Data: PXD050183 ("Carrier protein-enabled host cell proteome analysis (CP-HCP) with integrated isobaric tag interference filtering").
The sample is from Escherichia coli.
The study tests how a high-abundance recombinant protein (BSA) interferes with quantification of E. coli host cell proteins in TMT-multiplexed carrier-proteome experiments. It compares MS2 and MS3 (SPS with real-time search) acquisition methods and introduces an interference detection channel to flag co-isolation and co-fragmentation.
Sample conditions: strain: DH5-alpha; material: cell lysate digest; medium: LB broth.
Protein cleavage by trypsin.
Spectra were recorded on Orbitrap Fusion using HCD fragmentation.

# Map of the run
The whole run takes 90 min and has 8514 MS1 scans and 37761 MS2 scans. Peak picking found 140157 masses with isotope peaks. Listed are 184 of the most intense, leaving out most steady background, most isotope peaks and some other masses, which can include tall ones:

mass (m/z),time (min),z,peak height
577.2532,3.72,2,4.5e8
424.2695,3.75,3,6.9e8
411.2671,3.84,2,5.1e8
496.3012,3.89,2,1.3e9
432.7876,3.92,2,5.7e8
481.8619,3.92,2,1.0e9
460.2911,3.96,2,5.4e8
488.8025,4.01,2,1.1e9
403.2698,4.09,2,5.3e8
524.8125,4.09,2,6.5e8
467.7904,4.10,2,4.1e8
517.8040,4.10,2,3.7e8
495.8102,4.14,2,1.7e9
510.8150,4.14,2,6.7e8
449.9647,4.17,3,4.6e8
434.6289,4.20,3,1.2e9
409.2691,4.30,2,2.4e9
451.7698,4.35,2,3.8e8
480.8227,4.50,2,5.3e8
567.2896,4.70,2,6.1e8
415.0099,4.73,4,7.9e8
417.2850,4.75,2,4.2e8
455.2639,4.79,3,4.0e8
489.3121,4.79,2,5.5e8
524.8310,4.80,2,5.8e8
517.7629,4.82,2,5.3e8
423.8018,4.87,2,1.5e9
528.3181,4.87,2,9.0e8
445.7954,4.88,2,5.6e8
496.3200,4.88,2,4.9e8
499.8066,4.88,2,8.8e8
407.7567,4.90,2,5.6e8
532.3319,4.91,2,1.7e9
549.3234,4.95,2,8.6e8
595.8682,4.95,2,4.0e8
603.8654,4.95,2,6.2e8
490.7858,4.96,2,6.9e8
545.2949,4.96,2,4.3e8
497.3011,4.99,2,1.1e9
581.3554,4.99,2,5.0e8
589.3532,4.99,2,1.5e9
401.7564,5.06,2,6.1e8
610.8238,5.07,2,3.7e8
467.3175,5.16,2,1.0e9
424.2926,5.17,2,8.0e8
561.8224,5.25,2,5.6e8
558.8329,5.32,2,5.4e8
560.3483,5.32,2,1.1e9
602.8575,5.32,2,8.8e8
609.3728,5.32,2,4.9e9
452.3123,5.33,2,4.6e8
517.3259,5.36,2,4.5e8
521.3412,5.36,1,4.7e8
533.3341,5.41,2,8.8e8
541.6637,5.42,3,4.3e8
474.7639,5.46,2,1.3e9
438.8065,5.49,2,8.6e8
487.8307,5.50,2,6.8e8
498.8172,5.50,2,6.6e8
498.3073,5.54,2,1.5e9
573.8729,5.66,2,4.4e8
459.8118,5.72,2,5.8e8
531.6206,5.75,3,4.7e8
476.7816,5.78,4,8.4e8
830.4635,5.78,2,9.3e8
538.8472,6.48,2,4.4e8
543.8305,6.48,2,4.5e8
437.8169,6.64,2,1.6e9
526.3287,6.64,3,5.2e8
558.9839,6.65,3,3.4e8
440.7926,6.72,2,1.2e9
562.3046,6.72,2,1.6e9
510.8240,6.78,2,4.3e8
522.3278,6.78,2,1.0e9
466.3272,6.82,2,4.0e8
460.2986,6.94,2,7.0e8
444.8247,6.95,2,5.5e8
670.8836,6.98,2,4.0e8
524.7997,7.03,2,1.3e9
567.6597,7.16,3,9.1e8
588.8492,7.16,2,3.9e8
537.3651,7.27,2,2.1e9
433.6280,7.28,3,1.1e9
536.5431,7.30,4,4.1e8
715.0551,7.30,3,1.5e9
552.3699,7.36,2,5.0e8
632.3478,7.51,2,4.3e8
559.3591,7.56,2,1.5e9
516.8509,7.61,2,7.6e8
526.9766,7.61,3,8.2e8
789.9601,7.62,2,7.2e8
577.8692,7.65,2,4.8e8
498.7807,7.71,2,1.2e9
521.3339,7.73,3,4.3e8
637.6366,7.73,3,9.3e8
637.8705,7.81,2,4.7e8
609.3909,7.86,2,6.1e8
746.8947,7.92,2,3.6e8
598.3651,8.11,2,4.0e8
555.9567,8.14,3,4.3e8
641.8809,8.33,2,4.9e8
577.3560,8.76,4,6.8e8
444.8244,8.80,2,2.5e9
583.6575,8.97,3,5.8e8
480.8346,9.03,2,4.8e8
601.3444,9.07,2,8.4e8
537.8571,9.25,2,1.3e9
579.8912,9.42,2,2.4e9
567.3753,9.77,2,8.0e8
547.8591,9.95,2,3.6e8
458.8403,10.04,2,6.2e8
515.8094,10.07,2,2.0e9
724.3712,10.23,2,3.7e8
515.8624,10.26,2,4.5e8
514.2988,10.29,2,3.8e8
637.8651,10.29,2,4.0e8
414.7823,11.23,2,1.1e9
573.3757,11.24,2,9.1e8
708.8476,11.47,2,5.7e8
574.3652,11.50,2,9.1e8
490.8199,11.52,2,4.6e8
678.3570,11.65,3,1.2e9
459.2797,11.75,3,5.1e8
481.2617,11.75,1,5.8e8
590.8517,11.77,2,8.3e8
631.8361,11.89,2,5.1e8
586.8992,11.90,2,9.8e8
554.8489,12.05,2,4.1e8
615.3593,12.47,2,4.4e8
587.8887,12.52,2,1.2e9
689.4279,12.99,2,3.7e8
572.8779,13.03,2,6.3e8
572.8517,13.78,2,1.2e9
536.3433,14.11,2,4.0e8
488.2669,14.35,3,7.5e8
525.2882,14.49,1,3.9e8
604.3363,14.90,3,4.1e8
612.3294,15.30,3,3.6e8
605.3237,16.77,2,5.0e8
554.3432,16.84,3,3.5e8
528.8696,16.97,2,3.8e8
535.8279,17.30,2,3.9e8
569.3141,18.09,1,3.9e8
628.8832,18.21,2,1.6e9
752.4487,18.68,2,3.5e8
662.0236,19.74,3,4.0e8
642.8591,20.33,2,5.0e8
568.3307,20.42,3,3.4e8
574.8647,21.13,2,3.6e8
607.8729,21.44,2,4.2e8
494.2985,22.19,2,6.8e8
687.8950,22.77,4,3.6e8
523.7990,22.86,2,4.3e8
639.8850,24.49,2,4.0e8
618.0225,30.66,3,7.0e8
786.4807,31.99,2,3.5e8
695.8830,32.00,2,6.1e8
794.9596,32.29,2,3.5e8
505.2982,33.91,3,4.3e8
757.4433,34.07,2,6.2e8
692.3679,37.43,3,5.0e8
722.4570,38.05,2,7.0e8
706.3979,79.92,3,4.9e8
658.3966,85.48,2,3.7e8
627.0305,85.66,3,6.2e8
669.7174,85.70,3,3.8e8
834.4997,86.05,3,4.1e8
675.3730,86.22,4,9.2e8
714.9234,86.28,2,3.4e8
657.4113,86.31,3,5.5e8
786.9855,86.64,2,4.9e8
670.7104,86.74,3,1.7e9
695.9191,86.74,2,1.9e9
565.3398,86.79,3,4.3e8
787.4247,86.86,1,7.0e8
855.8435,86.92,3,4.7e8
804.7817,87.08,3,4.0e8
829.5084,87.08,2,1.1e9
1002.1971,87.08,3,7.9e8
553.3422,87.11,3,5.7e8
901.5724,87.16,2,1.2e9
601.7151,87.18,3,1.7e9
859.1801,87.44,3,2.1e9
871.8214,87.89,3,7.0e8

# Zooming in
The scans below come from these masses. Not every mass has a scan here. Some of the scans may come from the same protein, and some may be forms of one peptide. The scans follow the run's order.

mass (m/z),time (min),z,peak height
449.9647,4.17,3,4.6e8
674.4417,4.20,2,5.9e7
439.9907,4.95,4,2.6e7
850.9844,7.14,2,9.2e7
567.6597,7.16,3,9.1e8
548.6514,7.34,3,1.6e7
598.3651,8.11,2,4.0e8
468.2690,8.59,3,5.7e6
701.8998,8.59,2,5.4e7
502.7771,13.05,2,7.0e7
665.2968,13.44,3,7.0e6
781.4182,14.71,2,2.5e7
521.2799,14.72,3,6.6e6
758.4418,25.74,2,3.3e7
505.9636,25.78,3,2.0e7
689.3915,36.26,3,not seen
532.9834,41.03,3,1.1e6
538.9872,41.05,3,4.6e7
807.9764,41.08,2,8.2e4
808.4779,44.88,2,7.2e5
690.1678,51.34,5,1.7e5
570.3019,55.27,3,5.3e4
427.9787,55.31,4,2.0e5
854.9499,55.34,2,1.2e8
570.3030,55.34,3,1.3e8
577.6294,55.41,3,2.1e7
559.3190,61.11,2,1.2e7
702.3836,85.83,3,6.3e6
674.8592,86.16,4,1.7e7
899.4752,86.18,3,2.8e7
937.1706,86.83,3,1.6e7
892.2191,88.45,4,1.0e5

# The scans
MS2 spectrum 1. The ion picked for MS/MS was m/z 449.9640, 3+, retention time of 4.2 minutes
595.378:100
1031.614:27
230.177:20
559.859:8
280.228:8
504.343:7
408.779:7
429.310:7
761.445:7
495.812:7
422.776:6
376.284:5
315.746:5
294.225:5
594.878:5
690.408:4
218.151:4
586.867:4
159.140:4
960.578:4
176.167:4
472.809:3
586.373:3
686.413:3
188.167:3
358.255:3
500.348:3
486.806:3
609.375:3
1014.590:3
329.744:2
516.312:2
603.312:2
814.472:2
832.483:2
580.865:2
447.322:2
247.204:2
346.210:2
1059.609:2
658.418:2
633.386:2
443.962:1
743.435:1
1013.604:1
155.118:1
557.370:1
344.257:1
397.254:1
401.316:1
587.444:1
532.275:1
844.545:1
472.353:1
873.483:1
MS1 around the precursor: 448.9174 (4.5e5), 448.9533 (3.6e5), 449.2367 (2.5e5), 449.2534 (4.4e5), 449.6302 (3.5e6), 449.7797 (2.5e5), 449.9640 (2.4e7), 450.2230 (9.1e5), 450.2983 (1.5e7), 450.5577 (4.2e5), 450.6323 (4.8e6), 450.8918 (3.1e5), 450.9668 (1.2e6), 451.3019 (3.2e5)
Annotation:
mz,ion
376.284,y_1
447.322,y_2
504.343,y_3
633.386,y_4
690.408,y_5
761.445,y_6
587.444,b_1
294.225,b_1 2+
329.744,b_2 2+
358.255,b_3 2+
844.545,b_4
422.776,b_4 2+
486.806,b_6 2+
429.310,y_2-H2O
743.435,y_6-H2O
443.962,p-H2O 3+
Best match: [+229.1629]-K[+229.1629]AGEGAK[+229.1629] (highly likely, 90%)

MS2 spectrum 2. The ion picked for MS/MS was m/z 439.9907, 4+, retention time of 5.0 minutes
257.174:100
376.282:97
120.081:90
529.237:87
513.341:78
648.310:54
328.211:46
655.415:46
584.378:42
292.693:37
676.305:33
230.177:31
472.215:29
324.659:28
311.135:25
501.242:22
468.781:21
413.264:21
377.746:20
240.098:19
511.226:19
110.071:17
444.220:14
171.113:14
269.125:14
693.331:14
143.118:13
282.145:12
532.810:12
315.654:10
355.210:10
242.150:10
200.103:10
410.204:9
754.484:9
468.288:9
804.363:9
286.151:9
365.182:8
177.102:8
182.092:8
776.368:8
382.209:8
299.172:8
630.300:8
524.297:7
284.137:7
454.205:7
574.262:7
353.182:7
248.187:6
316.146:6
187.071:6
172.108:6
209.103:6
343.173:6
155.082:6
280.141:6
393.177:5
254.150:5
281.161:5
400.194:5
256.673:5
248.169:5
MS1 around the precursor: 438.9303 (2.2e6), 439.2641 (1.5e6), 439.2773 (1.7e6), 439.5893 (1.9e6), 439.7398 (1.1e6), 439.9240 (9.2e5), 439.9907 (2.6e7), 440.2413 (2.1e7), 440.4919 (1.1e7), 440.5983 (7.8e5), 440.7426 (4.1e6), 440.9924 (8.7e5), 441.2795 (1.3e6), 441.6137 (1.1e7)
Annotation:
mz,ion
376.282,y_1
513.341,y_2
257.174,y_2 2+
584.378,y_3
292.693,y_3 2+
655.415,y_4
328.211,y_4 2+
754.484,y_5
377.746,y_5 2+
413.264,y_6 2+
286.151,b_2
343.173,b_3
472.215,b_4
529.237,b_5
676.305,b_6
804.363,b_7
468.781,y_7-NH3 2+
532.810,y_8-NH3 2+
269.125,b_2-NH3
454.205,b_4-H2O
511.226,b_5-H2O
444.220,a_4
501.242,a_5
143.118,int AV-CO
171.113,int AV
172.108,int QA-CO
187.071,int GE
200.103,int QA
209.103,int AH
242.150,int AVA
280.141,int AAH
299.172,int QAV
400.194,int RGEG
110.071,immonium H
120.081,immonium F
Best match: ERGEGFQQAVAAHK[+229.1629] (almost certain, 99%)

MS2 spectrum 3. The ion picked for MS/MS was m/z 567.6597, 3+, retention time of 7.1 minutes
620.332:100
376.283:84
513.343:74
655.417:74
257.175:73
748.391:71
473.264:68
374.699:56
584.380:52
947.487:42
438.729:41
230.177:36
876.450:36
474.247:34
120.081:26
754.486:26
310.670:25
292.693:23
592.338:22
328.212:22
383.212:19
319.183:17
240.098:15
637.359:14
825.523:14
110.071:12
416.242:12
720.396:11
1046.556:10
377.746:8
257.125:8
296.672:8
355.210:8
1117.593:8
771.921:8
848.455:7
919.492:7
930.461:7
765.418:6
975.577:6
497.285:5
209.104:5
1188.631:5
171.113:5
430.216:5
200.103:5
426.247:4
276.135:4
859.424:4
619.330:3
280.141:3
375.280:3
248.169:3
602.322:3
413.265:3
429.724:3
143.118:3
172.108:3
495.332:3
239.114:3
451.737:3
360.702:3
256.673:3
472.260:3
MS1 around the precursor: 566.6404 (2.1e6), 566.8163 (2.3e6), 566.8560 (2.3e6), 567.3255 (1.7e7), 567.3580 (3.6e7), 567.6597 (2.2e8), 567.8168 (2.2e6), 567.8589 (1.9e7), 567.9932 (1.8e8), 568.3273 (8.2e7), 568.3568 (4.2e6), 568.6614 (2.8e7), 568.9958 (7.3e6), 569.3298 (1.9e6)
Relative to scan 2, this peptide measures about 55.98 Da lighter. Recurring here: that scan's y_2 2+, y_3, y_3 2+, y_4, y_4 2+, y_5, y_5 2+ and y_6 2+. Moved by the same mass: that scan's b_4 to 416.242 (b_2 here), b_5 to 473.264 (b_3 here), b_6 to 620.332 (b_4 here), b_7 to 748.391 (b_5 here).
Annotation:
mz,ion
376.283,y_1
513.343,y_2
257.175,y_2 2+
584.380,y_3
292.693,y_3 2+
655.417,y_4
328.212,y_4 2+
754.486,y_5
377.746,y_5 2+
825.523,y_6
413.265,y_6 2+
416.242,b_2
473.264,b_3
620.332,b_4
748.391,b_5
876.450,b_6
947.487,b_7
1046.556,b_8
1117.593,b_9
1188.631,b_10
495.332,y_2-H2O
602.322,b_4-H2O
859.424,b_6-NH3
930.461,b_7-NH3
592.338,a_4
720.396,a_5
848.455,a_6
919.492,a_7
143.118,int AV-CO
171.113,int AV
172.108,int QA-CO
200.103,int QA
209.104,int AH
257.125,int QQ
276.135,int FQ
280.141,int AAH
110.071,immonium H
120.081,immonium F
Best match: [+229.1629]-GEGFQQAVAAHK[+229.1629] (almost certain, 99%)

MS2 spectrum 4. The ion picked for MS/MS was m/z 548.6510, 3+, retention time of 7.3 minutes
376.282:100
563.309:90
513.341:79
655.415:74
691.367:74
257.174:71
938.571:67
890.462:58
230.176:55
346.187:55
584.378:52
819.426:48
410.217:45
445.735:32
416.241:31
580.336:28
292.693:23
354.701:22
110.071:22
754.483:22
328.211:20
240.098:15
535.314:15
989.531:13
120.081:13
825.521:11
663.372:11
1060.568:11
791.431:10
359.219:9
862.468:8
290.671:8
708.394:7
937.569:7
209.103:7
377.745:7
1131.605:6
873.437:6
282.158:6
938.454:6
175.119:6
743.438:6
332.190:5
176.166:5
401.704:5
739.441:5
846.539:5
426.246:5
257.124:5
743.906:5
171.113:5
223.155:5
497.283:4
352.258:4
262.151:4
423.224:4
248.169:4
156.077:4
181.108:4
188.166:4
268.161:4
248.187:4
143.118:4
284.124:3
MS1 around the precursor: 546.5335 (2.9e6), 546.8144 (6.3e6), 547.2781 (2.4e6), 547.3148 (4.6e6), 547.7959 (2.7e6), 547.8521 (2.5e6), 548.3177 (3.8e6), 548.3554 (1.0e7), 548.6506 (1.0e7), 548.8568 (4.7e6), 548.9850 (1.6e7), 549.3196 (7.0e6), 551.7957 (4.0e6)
Compared with scan 3, the neutral mass is about 57.03 Da lighter. Recurring here: scan 3's y_2 2+, y_3, y_3 2+, y_4, y_4 2+, y_5, y_5 2+ and y_6. Shifted by that mass: scan 3's b_2 to 359.219 (b_1 here), b_3 to 416.241 (b_2 here), b_4 to 563.309 (b_3 here), b_5 to 691.367 (b_4 here), b_6 to 819.426 (b_5 here).
Annotation:
mz,ion
376.282,y_1
513.341,y_2
257.174,y_2 2+
584.378,y_3
292.693,y_3 2+
655.415,y_4
328.211,y_4 2+
754.483,y_5
377.745,y_5 2+
825.521,y_6
359.219,b_1
416.241,b_2
563.309,b_3
691.367,b_4
819.426,b_5
890.462,b_6
989.531,b_7
1060.568,b_8
1131.605,b_9
873.437,b_6-NH3
535.314,a_3
663.372,a_4
791.431,a_5
862.468,a_6
143.118,int AV-CO
171.113,int AV
181.108,int AH-CO
209.103,int AH
257.124,int QQ
110.071,immonium H
120.081,immonium F
Best match: [+229.1629]-EGFQQAVAAHK[+229.1629] (almost certain, 99%)

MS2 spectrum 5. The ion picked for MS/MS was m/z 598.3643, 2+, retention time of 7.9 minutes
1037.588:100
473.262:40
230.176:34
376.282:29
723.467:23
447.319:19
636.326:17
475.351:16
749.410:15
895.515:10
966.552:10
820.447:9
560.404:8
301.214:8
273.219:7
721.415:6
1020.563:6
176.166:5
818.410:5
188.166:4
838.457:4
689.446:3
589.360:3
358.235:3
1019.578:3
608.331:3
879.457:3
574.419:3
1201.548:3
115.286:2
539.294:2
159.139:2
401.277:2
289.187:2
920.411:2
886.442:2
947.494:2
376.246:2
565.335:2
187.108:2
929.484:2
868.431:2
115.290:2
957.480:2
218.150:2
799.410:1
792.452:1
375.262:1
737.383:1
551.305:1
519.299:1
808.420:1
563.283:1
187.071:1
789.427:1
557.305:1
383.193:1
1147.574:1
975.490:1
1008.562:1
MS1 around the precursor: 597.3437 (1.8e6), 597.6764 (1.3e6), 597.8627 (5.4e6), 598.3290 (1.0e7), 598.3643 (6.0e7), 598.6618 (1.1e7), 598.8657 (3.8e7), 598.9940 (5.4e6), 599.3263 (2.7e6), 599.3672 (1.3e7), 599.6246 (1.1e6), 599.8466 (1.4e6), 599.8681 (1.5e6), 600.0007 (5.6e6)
Annotation:
mz,ion
376.282,y_1
447.319,y_2
560.404,y_3
723.467,y_4
895.515,y_6
301.214,b_1
358.235,b_2
473.262,b_3
636.326,b_4
749.410,b_5
820.447,b_6
273.219,a_1
608.331,a_4
721.415,a_5
792.452,a_6
589.360,p-H2O 2+
Best match: [+229.1629]-AGDYIAK[+229.1629] (almost certain, 99%)

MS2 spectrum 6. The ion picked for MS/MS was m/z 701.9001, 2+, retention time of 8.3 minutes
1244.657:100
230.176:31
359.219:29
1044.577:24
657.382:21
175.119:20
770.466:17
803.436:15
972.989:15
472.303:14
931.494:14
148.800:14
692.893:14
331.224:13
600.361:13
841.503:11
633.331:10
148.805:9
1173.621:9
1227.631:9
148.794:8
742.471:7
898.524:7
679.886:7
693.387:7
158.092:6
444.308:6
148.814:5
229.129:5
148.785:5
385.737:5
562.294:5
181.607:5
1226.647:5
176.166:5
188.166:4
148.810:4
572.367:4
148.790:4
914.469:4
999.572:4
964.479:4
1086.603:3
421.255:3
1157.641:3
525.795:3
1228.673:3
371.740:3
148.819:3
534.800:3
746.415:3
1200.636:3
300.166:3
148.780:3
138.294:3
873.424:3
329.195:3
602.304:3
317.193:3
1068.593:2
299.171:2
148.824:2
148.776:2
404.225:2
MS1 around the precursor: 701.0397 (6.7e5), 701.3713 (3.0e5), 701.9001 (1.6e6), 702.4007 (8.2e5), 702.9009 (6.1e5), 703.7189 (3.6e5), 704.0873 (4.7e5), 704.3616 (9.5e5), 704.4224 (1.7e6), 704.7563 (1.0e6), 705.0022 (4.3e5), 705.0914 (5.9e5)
Annotation:
mz,ion
175.119,y_1
317.193,y_3
404.225,y_4
562.294,y_6
633.331,y_7
746.415,y_8
803.436,y_9
931.494,y_10
1044.577,y_11
359.219,b_1
472.303,b_2
600.361,b_3
657.382,b_4
770.466,b_5
841.503,b_6
898.524,b_7
999.572,b_8
1086.603,b_9
1157.641,b_10
1228.673,b_11
158.092,y_1-NH3
229.129,y_2-NH3
300.166,y_3-NH3
914.469,y_10-NH3
1068.593,b_9-H2O
331.224,a_1
444.308,a_2
572.367,a_3
742.471,a_5
692.893,p-H2O 2+
693.387,p-NH3 2+
299.171,int LQG
Best match: [+229.1629]-ELQGIAGTSAAR (almost certain, 99%)

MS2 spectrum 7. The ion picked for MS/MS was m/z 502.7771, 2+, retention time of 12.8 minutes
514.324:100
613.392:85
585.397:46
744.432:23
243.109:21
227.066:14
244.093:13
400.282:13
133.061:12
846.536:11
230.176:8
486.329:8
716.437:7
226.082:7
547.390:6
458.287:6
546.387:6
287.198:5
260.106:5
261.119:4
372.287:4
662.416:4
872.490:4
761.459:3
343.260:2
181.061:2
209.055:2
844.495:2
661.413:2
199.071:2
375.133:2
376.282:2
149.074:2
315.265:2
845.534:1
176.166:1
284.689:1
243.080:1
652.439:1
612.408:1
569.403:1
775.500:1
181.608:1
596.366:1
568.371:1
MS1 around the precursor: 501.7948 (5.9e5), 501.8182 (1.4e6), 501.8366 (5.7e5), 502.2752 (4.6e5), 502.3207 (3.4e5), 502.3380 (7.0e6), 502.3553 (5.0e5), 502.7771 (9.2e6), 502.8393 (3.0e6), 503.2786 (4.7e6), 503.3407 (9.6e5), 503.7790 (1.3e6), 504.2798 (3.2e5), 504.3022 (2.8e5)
Annotation:
mz,ion
133.061,y_1
261.119,y_2
287.198,b_1
400.282,b_2
514.324,b_3
613.392,b_4
744.432,b_5
872.490,b_6
243.109,y_2-H2O
244.093,y_2-NH3
375.133,y_3-NH3
596.366,b_4-NH3
372.287,a_2
486.329,a_3
585.397,a_4
716.437,a_5
844.495,a_6
260.106,int MQ
Best match: [+229.1629]-GLNVMQN (highly likely, 95%)

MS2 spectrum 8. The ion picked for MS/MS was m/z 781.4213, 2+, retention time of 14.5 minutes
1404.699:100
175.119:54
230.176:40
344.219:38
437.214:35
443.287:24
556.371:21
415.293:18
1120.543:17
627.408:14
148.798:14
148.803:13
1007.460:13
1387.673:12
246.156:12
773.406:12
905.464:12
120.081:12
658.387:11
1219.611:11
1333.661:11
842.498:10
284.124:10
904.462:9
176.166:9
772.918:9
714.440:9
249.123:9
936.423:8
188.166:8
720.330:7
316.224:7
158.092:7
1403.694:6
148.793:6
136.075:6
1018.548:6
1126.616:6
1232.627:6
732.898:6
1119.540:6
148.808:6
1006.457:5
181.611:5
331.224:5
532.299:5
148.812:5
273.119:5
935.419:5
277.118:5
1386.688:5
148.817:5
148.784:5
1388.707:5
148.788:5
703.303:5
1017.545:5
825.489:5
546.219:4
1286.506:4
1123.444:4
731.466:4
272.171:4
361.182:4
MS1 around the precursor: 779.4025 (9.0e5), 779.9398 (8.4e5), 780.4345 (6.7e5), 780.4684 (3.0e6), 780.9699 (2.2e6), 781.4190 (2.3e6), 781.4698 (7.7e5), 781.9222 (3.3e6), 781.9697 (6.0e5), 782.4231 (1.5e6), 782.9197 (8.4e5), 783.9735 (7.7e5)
Annotation:
mz,ion
175.119,y_1
437.214,y_3
720.330,y_6
935.419,y_8
1006.457,y_9
1119.540,y_10
344.219,b_1
443.287,b_2
556.371,b_3
627.408,b_4
714.440,b_5
842.498,b_6
158.092,y_1-NH3
273.119,y_2-NH3
703.303,y_6-NH3
316.224,a_1
415.293,a_2
284.124,int PAD
546.219,int PADFD
120.081,immonium F
Best match: [+229.1629]-NVLASQPADFDR (almost certain, 99%)

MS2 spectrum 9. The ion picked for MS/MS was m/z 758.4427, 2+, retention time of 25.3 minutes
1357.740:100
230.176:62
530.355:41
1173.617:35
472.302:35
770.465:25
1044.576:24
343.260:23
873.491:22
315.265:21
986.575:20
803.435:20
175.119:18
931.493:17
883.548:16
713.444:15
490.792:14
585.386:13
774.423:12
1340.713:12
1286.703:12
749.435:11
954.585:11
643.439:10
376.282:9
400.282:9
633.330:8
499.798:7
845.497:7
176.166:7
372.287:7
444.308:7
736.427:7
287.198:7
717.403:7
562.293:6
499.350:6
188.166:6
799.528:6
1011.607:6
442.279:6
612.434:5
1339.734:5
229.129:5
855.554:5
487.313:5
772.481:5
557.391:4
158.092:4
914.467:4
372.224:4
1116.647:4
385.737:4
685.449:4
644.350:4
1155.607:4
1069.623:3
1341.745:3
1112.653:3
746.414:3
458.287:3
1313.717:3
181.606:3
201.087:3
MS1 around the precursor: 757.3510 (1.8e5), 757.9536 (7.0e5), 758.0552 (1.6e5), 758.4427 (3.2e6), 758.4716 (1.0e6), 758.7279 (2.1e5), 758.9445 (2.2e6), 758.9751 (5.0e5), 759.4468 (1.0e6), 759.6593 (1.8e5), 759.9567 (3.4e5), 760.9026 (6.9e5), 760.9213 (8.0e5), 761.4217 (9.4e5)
Compared with scan 6, the neutral mass is about 113.09 Da heavier. Recurring here: scan 6's y_1, y_6, y_7, y_8, y_9, y_10 and y_11. Moved by the same mass: scan 6's b_1 to 472.302 (b_2 here), b_2 to 585.386 (b_3 here), b_3 to 713.444 (b_4 here), b_4 to 770.465 (b_5 here), b_5 to 883.548 (b_6 here).
Annotation:
mz,ion
175.119,y_1
562.293,y_6
633.330,y_7
746.414,y_8
803.435,y_9
931.493,y_10
1044.576,y_11
1173.617,y_12
343.260,b_1
472.302,b_2
585.386,b_3
713.444,b_4
770.465,b_5
883.548,b_6
954.585,b_7
1011.607,b_8
1112.653,b_9
1341.745,b_12
158.092,y_1-NH3
229.129,y_2-NH3
914.467,y_10-NH3
1155.607,y_12-H2O
315.265,a_1
444.308,a_2
557.391,a_3
685.449,a_4
855.554,a_6
749.435,p-H2O 2+
Best match: [+229.1629]-IELQGIAGTSAAR (almost certain, 99%)

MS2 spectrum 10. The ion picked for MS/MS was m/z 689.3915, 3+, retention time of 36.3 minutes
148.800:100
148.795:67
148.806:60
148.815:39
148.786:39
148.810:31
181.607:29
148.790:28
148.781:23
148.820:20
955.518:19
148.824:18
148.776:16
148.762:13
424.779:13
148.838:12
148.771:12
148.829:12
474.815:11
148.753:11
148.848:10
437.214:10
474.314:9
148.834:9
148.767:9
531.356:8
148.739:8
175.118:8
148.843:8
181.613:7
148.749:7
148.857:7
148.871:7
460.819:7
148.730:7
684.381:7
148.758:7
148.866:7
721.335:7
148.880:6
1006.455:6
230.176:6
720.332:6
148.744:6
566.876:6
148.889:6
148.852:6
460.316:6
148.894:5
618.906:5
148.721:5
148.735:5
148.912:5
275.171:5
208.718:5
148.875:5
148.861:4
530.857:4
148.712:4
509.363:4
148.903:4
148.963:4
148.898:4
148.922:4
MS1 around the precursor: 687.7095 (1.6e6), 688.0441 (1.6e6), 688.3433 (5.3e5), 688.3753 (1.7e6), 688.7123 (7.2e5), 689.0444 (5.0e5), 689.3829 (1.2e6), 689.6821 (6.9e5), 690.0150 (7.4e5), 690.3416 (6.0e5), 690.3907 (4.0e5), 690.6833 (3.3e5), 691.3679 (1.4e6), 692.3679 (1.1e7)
Annotation:
mz,ion
175.118,y_1
437.214,y_3
720.332,y_6
1006.455,y_9
424.779,b_3 2+
474.314,b_4 2+
530.857,b_5 2+
Best match: [+229.1629]-K[+229.1629]FNVLASQPADFDR (less likely, 35%); none of these (more likely than not, 65%)

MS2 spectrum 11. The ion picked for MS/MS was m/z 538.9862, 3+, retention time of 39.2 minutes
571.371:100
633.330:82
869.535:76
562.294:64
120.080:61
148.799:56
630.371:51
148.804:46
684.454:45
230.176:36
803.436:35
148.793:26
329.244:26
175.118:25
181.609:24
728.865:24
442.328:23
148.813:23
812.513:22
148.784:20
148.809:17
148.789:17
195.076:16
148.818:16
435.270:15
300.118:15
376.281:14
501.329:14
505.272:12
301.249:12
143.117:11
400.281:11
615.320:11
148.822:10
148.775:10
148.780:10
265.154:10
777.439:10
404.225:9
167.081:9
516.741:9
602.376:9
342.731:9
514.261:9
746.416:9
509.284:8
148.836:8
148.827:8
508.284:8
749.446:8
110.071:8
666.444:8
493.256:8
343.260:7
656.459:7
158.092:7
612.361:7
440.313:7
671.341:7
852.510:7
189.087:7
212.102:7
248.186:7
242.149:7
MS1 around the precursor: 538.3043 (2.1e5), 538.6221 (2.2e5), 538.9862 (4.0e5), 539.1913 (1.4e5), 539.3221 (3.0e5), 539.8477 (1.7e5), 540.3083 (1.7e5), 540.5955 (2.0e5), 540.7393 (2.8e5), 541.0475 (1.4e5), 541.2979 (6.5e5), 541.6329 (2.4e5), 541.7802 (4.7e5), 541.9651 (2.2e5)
Against scan 9, this peptide measures about 99.07 Da heavier. Shared peaks include scan 9's y_1, y_6, y_7, y_8 and y_9. Shifted by that mass: scan 9's b_1 to 442.328 (b_2 here), b_2 to 571.371 (b_3 here), b_3 to 684.454 (b_4 here), b_4 to 812.513 (b_5 here), b_5 to 869.535 (b_6 here).
Annotation:
mz,ion
175.118,y_1
404.225,y_4
505.272,y_5
562.294,y_6
633.330,y_7
746.416,y_8
803.436,y_9
329.244,b_1
442.328,b_2
571.371,b_3
684.454,b_4
812.513,b_5
869.535,b_6
158.092,y_1-NH3
615.320,y_7-H2O
666.444,b_4-H2O
852.510,b_6-NH3
301.249,a_1
656.459,a_4
189.087,int TS
242.149,int LQ
Best match: [+229.1629]-VIELQGIAGTSAAR (almost certain, 99%)

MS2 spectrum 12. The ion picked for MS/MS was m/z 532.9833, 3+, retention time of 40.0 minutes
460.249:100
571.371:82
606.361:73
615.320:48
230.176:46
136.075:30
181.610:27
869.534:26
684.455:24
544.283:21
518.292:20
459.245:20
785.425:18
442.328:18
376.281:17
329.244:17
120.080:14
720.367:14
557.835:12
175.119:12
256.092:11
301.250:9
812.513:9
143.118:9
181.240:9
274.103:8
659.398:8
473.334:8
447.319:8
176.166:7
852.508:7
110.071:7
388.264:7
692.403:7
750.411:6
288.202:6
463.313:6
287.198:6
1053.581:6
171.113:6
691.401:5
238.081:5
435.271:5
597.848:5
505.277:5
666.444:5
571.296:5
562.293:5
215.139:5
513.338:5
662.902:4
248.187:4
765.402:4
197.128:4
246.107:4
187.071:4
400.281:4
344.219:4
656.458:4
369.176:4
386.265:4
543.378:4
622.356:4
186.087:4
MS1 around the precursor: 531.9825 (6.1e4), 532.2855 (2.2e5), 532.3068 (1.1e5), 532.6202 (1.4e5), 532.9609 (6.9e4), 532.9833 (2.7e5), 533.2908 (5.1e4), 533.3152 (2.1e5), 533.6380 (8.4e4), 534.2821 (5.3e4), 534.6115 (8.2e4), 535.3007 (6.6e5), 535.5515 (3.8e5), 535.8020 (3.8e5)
Annotation:
mz,ion
175.119,y_1
544.283,y_6
615.320,y_7
785.425,y_9
329.244,b_1
442.328,b_2
571.371,b_3
684.455,b_4
812.513,b_5
869.534,b_6
505.277,y_11-NH3 2+
666.444,b_4-H2O
852.508,b_6-NH3
301.250,a_1
543.378,a_3
656.458,a_4
Best match: [+229.1629]-VIELQGIAGT[-18.0106]SAAR (about even, 45%); [+229.1629]-VIELQGIAGTS[-18.0106]AAR (less likely, 25%); none of these (less likely, 30%)
Same sequence; the site is what is uncertain.

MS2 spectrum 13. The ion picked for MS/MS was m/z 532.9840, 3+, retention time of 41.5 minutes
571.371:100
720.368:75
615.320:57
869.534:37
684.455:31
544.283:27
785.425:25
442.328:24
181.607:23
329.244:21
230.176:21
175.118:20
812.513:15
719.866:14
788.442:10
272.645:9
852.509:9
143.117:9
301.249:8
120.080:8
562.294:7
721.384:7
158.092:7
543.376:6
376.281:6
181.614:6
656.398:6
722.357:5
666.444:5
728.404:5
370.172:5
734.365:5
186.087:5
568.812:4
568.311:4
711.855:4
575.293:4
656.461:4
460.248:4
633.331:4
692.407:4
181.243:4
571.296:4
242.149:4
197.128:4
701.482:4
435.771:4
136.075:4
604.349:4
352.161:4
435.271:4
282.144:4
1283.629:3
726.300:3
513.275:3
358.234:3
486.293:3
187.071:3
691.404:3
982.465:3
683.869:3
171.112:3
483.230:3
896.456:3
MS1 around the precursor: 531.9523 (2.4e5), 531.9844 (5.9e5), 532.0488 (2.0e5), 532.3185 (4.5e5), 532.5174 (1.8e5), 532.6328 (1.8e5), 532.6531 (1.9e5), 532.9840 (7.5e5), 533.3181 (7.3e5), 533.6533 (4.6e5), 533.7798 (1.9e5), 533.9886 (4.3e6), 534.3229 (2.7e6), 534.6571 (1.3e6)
Annotation: -
Best match: unassigned

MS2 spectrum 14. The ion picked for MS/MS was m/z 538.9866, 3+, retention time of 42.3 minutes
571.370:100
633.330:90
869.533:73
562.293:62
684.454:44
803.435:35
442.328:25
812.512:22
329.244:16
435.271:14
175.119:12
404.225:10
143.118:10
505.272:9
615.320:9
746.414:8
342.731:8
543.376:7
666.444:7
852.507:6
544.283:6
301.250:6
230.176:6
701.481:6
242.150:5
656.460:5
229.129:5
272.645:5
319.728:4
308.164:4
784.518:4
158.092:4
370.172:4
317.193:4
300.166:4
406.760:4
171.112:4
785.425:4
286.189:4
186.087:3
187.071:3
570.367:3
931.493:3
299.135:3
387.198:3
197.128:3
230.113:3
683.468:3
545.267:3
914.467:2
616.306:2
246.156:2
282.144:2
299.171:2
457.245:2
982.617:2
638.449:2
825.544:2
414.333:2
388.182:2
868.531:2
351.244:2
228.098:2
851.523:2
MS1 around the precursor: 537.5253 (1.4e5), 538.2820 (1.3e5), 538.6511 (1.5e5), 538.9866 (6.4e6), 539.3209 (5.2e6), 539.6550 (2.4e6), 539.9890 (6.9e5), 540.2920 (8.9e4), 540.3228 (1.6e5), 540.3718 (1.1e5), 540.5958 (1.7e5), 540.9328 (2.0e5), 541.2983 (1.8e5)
Same precursor as scan 11, but 3 min later. Recurring here: scan 11's b_6, y_1, y_4, y_5, y_6, y_7, y_8 and y_9.
Annotation:
mz,ion
175.119,y_1
246.156,y_2
317.193,y_3
404.225,y_4
505.272,y_5
562.293,y_6
633.330,y_7
746.414,y_8
803.435,y_9
931.493,y_10
571.370,b_3
684.454,b_4
812.512,b_5
869.533,b_6
982.617,b_7
158.092,y_1-NH3
229.129,y_2-NH3
300.166,y_3-NH3
387.198,y_4-NH3
544.283,y_6-H2O
545.267,y_6-NH3
272.645,y_6-H2O 2+
615.320,y_7-H2O
616.306,y_7-NH3
308.164,y_7-H2O 2+
785.425,y_9-H2O
914.467,y_10-NH3
457.245,y_10-H2O 2+
666.444,b_4-H2O
851.523,b_6-H2O
852.507,b_6-NH3
784.518,a_5
143.118,int GI-CO
171.112,int GI
186.087,int QG
230.113,int AGT
242.150,int LQ
299.171,int LQG
Best match: [+229.1629]-VIELQGIAGTSAAR (almost certain, 99%)

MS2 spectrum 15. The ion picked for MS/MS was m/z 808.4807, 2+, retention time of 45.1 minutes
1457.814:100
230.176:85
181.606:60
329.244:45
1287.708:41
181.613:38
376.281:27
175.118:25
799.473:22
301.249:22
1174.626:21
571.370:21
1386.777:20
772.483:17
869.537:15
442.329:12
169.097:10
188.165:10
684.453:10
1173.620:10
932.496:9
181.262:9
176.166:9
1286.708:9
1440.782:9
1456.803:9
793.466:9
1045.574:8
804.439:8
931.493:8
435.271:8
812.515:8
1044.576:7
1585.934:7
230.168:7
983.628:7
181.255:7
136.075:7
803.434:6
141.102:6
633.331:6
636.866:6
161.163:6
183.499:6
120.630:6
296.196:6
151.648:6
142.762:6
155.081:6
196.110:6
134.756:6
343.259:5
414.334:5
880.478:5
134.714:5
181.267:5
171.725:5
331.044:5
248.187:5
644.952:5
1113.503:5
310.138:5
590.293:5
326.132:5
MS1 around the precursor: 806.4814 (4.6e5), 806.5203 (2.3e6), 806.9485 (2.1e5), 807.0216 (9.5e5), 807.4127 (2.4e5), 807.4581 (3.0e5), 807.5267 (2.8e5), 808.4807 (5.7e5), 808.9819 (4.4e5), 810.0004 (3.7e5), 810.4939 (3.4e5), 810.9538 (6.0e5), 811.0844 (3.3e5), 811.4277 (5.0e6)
Annotation:
mz,ion
175.118,y_1
633.331,y_7
803.434,y_9
931.493,y_10
1044.576,y_11
1173.620,y_12
1286.708,y_13
329.244,b_1
442.329,b_2
571.370,b_3
684.453,b_4
812.515,b_5
869.537,b_6
301.249,a_1
414.334,a_2
799.473,p-NH3 2+
804.439,y_9 isotope
932.496,y_10 isotope
1045.574,y_11 isotope
1174.626,y_12 isotope
1287.708,y_13 isotope
Best match: [+229.1629]-VIELQGIAGTSAAR via the M+1 peak (almost certain, 99%)

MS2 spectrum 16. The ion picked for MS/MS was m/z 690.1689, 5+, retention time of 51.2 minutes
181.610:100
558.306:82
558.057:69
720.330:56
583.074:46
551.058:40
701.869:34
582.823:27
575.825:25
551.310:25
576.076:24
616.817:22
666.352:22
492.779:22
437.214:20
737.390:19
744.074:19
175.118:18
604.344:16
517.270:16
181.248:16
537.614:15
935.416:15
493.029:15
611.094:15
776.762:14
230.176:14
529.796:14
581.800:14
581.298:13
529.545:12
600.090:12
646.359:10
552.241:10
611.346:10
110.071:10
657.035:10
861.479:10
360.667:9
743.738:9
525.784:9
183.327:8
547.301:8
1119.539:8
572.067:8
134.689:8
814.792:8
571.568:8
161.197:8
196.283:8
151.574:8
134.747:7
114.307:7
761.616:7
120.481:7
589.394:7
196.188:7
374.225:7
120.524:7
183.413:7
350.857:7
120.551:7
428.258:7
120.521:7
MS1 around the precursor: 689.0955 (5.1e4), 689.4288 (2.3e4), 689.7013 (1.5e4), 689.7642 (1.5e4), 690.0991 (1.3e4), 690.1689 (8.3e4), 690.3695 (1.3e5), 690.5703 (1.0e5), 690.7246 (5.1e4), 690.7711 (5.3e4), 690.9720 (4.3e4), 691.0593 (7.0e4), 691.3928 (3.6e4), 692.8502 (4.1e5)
Against scan 8, this peptide measures about 1884.98 Da heavier. Recurring here: that scan's y_1, y_3, y_6, y_8 and y_10.
Annotation:
mz,ion
175.118,y_1
437.214,y_3
552.241,y_4
720.330,y_6
360.667,y_6 2+
935.416,y_8
1119.539,y_10
517.270,b_7 2+
581.298,b_8 2+
616.817,b_9 2+
666.352,b_10 2+
701.869,b_11 2+
737.390,b_12 2+
537.614,b_13 3+
743.738,b_16 3+
776.762,b_17 3+
110.071,immonium H
581.800,b_8 2+ isotope
744.074,b_16 3+ isotope
Best match: [+229.1629]-ERGEGFQQAVAAHK[+229.1629]FNVLASQPADFDR (almost certain, 99%)

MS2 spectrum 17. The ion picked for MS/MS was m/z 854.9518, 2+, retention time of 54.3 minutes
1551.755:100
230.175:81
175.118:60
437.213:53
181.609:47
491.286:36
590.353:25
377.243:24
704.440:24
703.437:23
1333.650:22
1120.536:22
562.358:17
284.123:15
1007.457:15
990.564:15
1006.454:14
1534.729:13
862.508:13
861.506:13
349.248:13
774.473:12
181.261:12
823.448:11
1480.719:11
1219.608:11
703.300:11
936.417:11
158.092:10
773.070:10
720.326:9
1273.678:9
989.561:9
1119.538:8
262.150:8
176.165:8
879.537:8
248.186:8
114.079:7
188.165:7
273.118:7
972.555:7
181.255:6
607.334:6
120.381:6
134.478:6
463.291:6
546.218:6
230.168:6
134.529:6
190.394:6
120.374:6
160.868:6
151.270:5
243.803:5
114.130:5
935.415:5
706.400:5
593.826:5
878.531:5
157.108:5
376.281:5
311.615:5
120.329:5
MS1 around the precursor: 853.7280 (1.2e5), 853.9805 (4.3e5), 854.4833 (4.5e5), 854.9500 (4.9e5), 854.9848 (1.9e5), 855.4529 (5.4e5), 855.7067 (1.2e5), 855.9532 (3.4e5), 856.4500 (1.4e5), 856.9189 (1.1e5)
Against scan 8, the neutral mass is about 147.06 Da heavier. The peaks in common include scan 8's y_1, y_3, y_6, y_8, y_9 and y_10. Moved by the same mass: that scan's b_1 to 491.286 (b_2 here), b_2 to 590.353 (b_3 here), b_3 to 703.437 (b_4 here), b_4 to 774.473 (b_5 here), b_5 to 861.506 (b_6 here).
Annotation:
mz,ion
175.118,y_1
437.213,y_3
720.326,y_6
935.415,y_8
1006.454,y_9
1119.538,y_10
377.243,b_1
491.286,b_2
590.353,b_3
703.437,b_4
774.473,b_5
861.506,b_6
989.561,b_7
157.108,y_1-H2O
158.092,y_1-NH3
273.118,y_2-NH3
703.300,y_6-NH3
972.555,b_7-NH3
349.248,a_1
463.291,a_2
562.358,a_3
284.123,int PAD
546.218,int PADFD
230.168,whole tag
862.508,b_6 isotope
1007.457,y_9 isotope
Best match: [+229.1629]-FNVLASQPADFDR (almost certain, 99%)

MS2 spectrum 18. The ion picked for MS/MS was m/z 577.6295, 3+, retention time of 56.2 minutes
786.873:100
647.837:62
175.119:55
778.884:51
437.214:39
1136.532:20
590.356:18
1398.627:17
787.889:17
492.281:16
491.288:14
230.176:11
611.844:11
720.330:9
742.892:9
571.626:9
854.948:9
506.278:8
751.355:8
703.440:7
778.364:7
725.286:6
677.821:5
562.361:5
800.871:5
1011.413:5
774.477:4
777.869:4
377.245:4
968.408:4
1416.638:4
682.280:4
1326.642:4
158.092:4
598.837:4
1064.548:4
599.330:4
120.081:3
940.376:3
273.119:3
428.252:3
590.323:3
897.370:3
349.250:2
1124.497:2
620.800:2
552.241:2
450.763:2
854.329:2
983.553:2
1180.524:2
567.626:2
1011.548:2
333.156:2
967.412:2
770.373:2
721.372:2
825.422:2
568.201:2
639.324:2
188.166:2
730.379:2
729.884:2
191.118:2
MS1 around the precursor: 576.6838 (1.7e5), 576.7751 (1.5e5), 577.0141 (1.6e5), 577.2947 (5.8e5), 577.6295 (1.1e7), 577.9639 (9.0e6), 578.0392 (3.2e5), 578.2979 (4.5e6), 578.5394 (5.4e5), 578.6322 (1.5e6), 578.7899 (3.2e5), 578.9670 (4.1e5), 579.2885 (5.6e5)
Annotation: -
Best match: no confident match

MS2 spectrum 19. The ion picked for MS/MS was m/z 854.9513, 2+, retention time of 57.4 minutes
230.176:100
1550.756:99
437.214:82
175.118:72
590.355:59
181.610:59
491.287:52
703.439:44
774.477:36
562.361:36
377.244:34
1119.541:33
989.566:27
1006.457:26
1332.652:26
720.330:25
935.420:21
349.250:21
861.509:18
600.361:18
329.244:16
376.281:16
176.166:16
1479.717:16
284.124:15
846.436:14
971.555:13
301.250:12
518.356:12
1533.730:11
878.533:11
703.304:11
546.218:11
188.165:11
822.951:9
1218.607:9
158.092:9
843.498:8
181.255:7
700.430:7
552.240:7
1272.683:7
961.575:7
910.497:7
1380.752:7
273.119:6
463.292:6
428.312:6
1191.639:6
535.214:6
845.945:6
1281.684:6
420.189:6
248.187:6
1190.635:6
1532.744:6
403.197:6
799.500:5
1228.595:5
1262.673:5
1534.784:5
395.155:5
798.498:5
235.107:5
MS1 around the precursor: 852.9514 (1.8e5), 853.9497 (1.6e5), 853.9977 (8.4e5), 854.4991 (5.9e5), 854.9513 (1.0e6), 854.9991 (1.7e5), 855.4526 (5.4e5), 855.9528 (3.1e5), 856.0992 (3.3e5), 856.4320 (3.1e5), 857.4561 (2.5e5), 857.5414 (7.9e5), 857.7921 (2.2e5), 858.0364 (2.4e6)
Same precursor as scan 17, but 3 min later. Recurring here: that scan's b_6, b_7, y_1, y_3, y_6, y_8, y_9 and y_10.
Annotation:
mz,ion
175.118,y_1
437.214,y_3
552.240,y_4
720.330,y_6
935.420,y_8
1006.457,y_9
1119.541,y_10
1218.607,y_11
1332.652,y_12
377.244,b_1
491.287,b_2
590.355,b_3
703.439,b_4
774.477,b_5
861.509,b_6
989.566,b_7
1272.683,b_10
1534.784,b_12
158.092,y_1-NH3
273.119,y_2-NH3
420.189,y_3-NH3
535.214,y_4-NH3
703.304,y_6-NH3
843.498,b_6-H2O
971.555,b_7-H2O
349.250,a_1
463.292,a_2
562.361,a_3
845.945,p-H2O 2+
846.436,p-NH3 2+
284.124,int PAD
546.218,int PADFD
Best match: [+229.1629]-FNVLASQPADFDR (almost certain, 99%)

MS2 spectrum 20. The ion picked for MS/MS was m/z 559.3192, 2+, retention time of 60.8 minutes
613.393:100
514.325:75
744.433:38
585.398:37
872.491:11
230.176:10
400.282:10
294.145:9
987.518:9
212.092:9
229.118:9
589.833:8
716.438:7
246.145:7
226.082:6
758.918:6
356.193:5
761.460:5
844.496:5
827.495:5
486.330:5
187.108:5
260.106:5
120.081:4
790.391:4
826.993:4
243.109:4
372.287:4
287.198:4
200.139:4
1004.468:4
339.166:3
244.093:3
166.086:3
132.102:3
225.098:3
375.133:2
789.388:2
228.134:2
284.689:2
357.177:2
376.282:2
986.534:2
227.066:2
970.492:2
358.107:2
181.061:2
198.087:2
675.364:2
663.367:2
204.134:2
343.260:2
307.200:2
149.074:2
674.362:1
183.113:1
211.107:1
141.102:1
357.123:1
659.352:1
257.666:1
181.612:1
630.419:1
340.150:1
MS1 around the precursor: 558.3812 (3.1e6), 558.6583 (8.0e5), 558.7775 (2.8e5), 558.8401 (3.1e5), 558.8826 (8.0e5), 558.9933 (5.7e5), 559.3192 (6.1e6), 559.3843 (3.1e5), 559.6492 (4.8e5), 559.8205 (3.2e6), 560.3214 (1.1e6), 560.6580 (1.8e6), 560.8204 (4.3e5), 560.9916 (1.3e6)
Against scan 7, the neutral mass is about 113.08 Da heavier. Shared peaks include that scan's b_1, b_2, b_3, b_4, b_5 and b_6. Moved by the same mass: that scan's y_1 to 246.145 (y_2 here).
Annotation:
mz,ion
132.102,y_1
246.145,y_2
287.198,b_1
400.282,b_2
514.325,b_3
613.393,b_4
744.433,b_5
872.491,b_6
986.534,b_7
228.134,y_2-H2O
229.118,y_2-NH3
356.193,y_3-H2O
357.177,y_3-NH3
372.287,a_2
486.330,a_3
585.398,a_4
716.438,a_5
844.496,a_6
243.109,int QN
260.106,int MQ
Best match: [+229.1629]-GLNVMQNL (almost certain, 99%)

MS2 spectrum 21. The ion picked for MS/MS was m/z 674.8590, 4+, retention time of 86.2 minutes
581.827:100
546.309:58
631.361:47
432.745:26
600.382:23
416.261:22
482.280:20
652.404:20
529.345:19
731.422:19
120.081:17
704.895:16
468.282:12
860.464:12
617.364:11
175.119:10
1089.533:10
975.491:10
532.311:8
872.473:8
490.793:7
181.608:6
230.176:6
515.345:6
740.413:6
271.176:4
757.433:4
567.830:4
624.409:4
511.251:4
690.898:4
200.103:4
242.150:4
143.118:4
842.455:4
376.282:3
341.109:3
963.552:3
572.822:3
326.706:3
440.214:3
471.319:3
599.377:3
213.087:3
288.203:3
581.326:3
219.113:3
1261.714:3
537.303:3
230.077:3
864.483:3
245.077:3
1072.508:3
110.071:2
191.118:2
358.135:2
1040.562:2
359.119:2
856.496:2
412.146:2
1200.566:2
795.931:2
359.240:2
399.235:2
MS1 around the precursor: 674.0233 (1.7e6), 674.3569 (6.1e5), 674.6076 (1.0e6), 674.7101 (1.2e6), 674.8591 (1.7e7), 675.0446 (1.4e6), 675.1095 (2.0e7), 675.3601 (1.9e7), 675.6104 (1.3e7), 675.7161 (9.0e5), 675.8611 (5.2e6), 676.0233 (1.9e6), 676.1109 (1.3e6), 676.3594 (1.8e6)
Annotation:
mz,ion
175.119,y_1
288.203,y_2
359.240,y_3
416.261,y_4
529.345,y_5
600.382,y_6
731.422,y_7
860.464,y_8
975.491,y_9
1089.533,y_10
515.345,b_3
652.404,b_4
326.706,b_4 2+
864.483,b_6
432.745,b_6 2+
963.552,b_7
482.280,b_7 2+
546.309,b_8 2+
581.827,b_9 2+
1261.714,b_10
631.361,b_10 2+
704.895,b_11 2+
740.413,b_12 2+
271.176,y_2-NH3
399.235,y_4-NH3
842.455,y_8-H2O
1072.508,y_10-NH3
1200.566,y_11-NH3
537.303,b_8-H2O 2+
572.822,b_9-H2O 2+
795.931,b_13-NH3 2+
624.409,a_4
191.118,int FA-CO
200.103,int QA
213.087,int PD
219.113,int FA
230.077,int ND
242.150,int ALG
245.077,int DE
341.109,int NDE-H2O
358.135,int QND
359.119,int NDE
440.214,int PDVQ
511.251,int PDVQA
110.071,immonium H
120.081,immonium F
Best match: [+229.1629]-LTAHPDVQAVFAQNDEMALGALR (almost certain, 99%)

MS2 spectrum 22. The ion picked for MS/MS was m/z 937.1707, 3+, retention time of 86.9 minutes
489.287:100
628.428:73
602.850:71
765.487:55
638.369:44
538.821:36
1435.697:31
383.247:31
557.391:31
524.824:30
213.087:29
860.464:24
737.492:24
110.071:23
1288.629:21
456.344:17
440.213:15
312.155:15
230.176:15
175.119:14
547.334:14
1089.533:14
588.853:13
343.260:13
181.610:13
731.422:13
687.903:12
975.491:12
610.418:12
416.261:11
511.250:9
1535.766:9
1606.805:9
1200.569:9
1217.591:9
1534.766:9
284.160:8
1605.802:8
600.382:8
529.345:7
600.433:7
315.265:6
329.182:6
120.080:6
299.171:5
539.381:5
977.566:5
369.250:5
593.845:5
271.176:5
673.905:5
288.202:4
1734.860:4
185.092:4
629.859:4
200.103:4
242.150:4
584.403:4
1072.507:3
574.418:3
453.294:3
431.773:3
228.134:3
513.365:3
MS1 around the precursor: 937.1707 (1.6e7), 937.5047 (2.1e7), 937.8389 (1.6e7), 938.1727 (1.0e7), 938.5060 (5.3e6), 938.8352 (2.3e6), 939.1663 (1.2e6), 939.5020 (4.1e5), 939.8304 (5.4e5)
Relative to scan 21, this peptide measures about 113.08 Da heavier. The peaks in common include scan 21's y_2, y_4, y_5, y_6, y_7, y_8, y_9 and y_10. Shifted by that mass, divided by the ion's charge: scan 21's b_3 to 628.428 (b_4 here), b_4 to 765.487 (b_5 here), b_4 2+ to 383.247 (b_5 2+ here), b_6 to 977.566 (b_7 here), b_6 2+ to 489.287 (b_7 2+ here).
Annotation:
mz,ion
175.119,y_1
288.202,y_2
416.261,y_4
529.345,y_5
600.382,y_6
731.422,y_7
860.464,y_8
975.491,y_9
1089.533,y_10
1217.591,y_11
1288.629,y_12
1435.697,y_13
1534.766,y_14
1605.802,y_15
557.391,b_3
628.428,b_4
765.487,b_5
383.247,b_5 2+
431.773,b_6 2+
977.566,b_7
489.287,b_7 2+
538.821,b_8 2+
602.850,b_9 2+
638.369,b_10 2+
687.903,b_11 2+
271.176,y_2-NH3
1072.507,y_10-NH3
1200.569,y_11-NH3
539.381,b_3-H2O
610.418,b_4-H2O
593.845,b_9-H2O 2+
629.859,b_10-NH3 2+
185.092,int PD-CO
200.103,int QA
213.087,int PD
228.134,int VQ
242.150,int ALG
299.171,int VQA
312.155,int PDV
440.213,int PDVQ
511.250,int PDVQA
110.071,immonium H
120.080,immonium F
1535.766,y_14 isotope
1606.805,y_15 isotope
Best match: [+229.1629]-LLTAHPDVQAVFAQNDEMALGALR (almost certain, 99%)

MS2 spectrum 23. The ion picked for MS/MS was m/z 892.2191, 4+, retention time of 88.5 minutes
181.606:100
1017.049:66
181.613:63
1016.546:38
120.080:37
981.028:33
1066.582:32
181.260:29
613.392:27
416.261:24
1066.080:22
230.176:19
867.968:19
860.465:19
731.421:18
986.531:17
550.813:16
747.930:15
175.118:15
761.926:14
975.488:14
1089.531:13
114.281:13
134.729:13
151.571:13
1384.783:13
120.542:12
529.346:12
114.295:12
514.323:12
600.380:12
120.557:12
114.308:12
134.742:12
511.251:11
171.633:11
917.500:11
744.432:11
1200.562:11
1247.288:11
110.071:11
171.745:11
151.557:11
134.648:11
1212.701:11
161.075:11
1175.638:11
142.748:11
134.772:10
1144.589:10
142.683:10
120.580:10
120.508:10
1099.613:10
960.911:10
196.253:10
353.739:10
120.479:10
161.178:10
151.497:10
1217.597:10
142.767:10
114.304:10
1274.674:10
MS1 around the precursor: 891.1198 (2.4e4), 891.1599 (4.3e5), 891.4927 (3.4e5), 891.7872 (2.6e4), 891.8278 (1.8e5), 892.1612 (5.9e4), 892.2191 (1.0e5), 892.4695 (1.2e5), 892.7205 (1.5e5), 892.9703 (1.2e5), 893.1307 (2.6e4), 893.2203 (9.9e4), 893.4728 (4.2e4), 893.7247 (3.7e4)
Compared with scan 22, the neutral mass is about 756.36 Da heavier. Shared peaks include that scan's y_4, y_5, y_6, y_7, y_8, y_9, y_10 and y_11. Shifted by that mass, divided by the ion's charge: scan 22's b_4 to 1384.783 (b_11 here), b_9 2+ to 981.028 (b_16 2+ here), b_10 2+ to 1016.546 (b_17 2+ here), b_11 2+ to 1066.080 (b_18 2+ here).
Annotation:
mz,ion
175.118,y_1
416.261,y_4
529.346,y_5
600.380,y_6
731.421,y_7
860.465,y_8
975.488,y_9
1089.531,y_10
1217.597,y_11
514.323,b_3
613.392,b_4
744.432,b_5
986.531,b_7
1099.613,b_8
1212.701,b_9
1384.783,b_11
981.028,b_16 2+
1016.546,b_17 2+
1066.080,b_18 2+
1200.562,y_11-NH3
511.251,int PDVQA
110.071,immonium H
120.080,immonium F
1017.049,b_17 2+ isotope
1066.582,b_18 2+ isotope
Best match: [+229.1629]-GLNVMQNLLTAHPDVQAVFAQNDEMALGALR (almost certain, 99%)

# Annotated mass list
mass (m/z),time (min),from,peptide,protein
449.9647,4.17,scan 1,[+229.1629]-K[+229.1629]AGEGAK[+229.1629],rbsB
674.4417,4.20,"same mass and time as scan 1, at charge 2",[+229.1629]-K[+229.1629]AGEGAK[+229.1629],rbsB
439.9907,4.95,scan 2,ERGEGFQQAVAAHK[+229.1629],rbsB
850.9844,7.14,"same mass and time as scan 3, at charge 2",[+229.1629]-GEGFQQAVAAHK[+229.1629],rbsB
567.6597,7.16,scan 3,[+229.1629]-GEGFQQAVAAHK[+229.1629],rbsB
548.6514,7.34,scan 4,[+229.1629]-EGFQQAVAAHK[+229.1629],rbsB
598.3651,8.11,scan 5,[+229.1629]-AGDYIAK[+229.1629],rbsB
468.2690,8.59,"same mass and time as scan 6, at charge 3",[+229.1629]-ELQGIAGTSAAR,rbsB
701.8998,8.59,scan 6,[+229.1629]-ELQGIAGTSAAR,rbsB
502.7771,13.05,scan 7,[+229.1629]-GLNVMQN,rbsB
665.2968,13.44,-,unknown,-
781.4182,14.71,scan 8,[+229.1629]-NVLASQPADFDR,rbsB
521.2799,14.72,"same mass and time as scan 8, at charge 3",[+229.1629]-NVLASQPADFDR,rbsB
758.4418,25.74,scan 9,[+229.1629]-IELQGIAGTSAAR,rbsB
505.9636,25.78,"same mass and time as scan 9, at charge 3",[+229.1629]-IELQGIAGTSAAR,rbsB
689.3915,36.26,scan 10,[+229.1629]-K[+229.1629]FNVLASQPADFDR (only a guess),"rbsB, if the peptide is right"
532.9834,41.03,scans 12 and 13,[+229.1629]-VIELQGIAGT[-18.0106]SAAR (only a guess),"rbsB, if the peptide is right"
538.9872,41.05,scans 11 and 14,[+229.1629]-VIELQGIAGTSAAR,rbsB
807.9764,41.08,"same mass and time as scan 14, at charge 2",[+229.1629]-VIELQGIAGTSAAR,rbsB
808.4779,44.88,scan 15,[+229.1629]-VIELQGIAGTSAAR via the M+1 peak,rbsB
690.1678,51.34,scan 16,[+229.1629]-ERGEGFQQAVAAHK[+229.1629]FNVLASQPADFDR,rbsB
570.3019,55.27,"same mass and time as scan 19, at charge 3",[+229.1629]-FNVLASQPADFDR,rbsB
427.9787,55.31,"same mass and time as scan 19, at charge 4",[+229.1629]-FNVLASQPADFDR,rbsB
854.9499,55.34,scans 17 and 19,[+229.1629]-FNVLASQPADFDR,rbsB
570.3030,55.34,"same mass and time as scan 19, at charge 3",[+229.1629]-FNVLASQPADFDR,rbsB
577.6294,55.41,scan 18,unknown,-
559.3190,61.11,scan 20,[+229.1629]-GLNVMQNL,rbsB
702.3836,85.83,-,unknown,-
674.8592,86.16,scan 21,[+229.1629]-LTAHPDVQAVFAQNDEMALGALR,rbsB
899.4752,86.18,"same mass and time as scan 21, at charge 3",[+229.1629]-LTAHPDVQAVFAQNDEMALGALR,rbsB
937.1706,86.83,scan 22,[+229.1629]-LLTAHPDVQAVFAQNDEMALGALR,rbsB
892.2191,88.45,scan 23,[+229.1629]-GLNVMQNLLTAHPDVQAVFAQNDEMALGALR,rbsB

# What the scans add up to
- Scans 1, 2, 3, 4, 5, 6, 7, 8, 9, 11, 14, 15, 16, 17, 19, 20, 21, 22 and 23: 16 peptides of Ribose import binding protein RbsB (rbsB, P02925). These scans cover residues 137-191 and 194-224 of its 296 residues. Scans 10 and 12 may belong here too.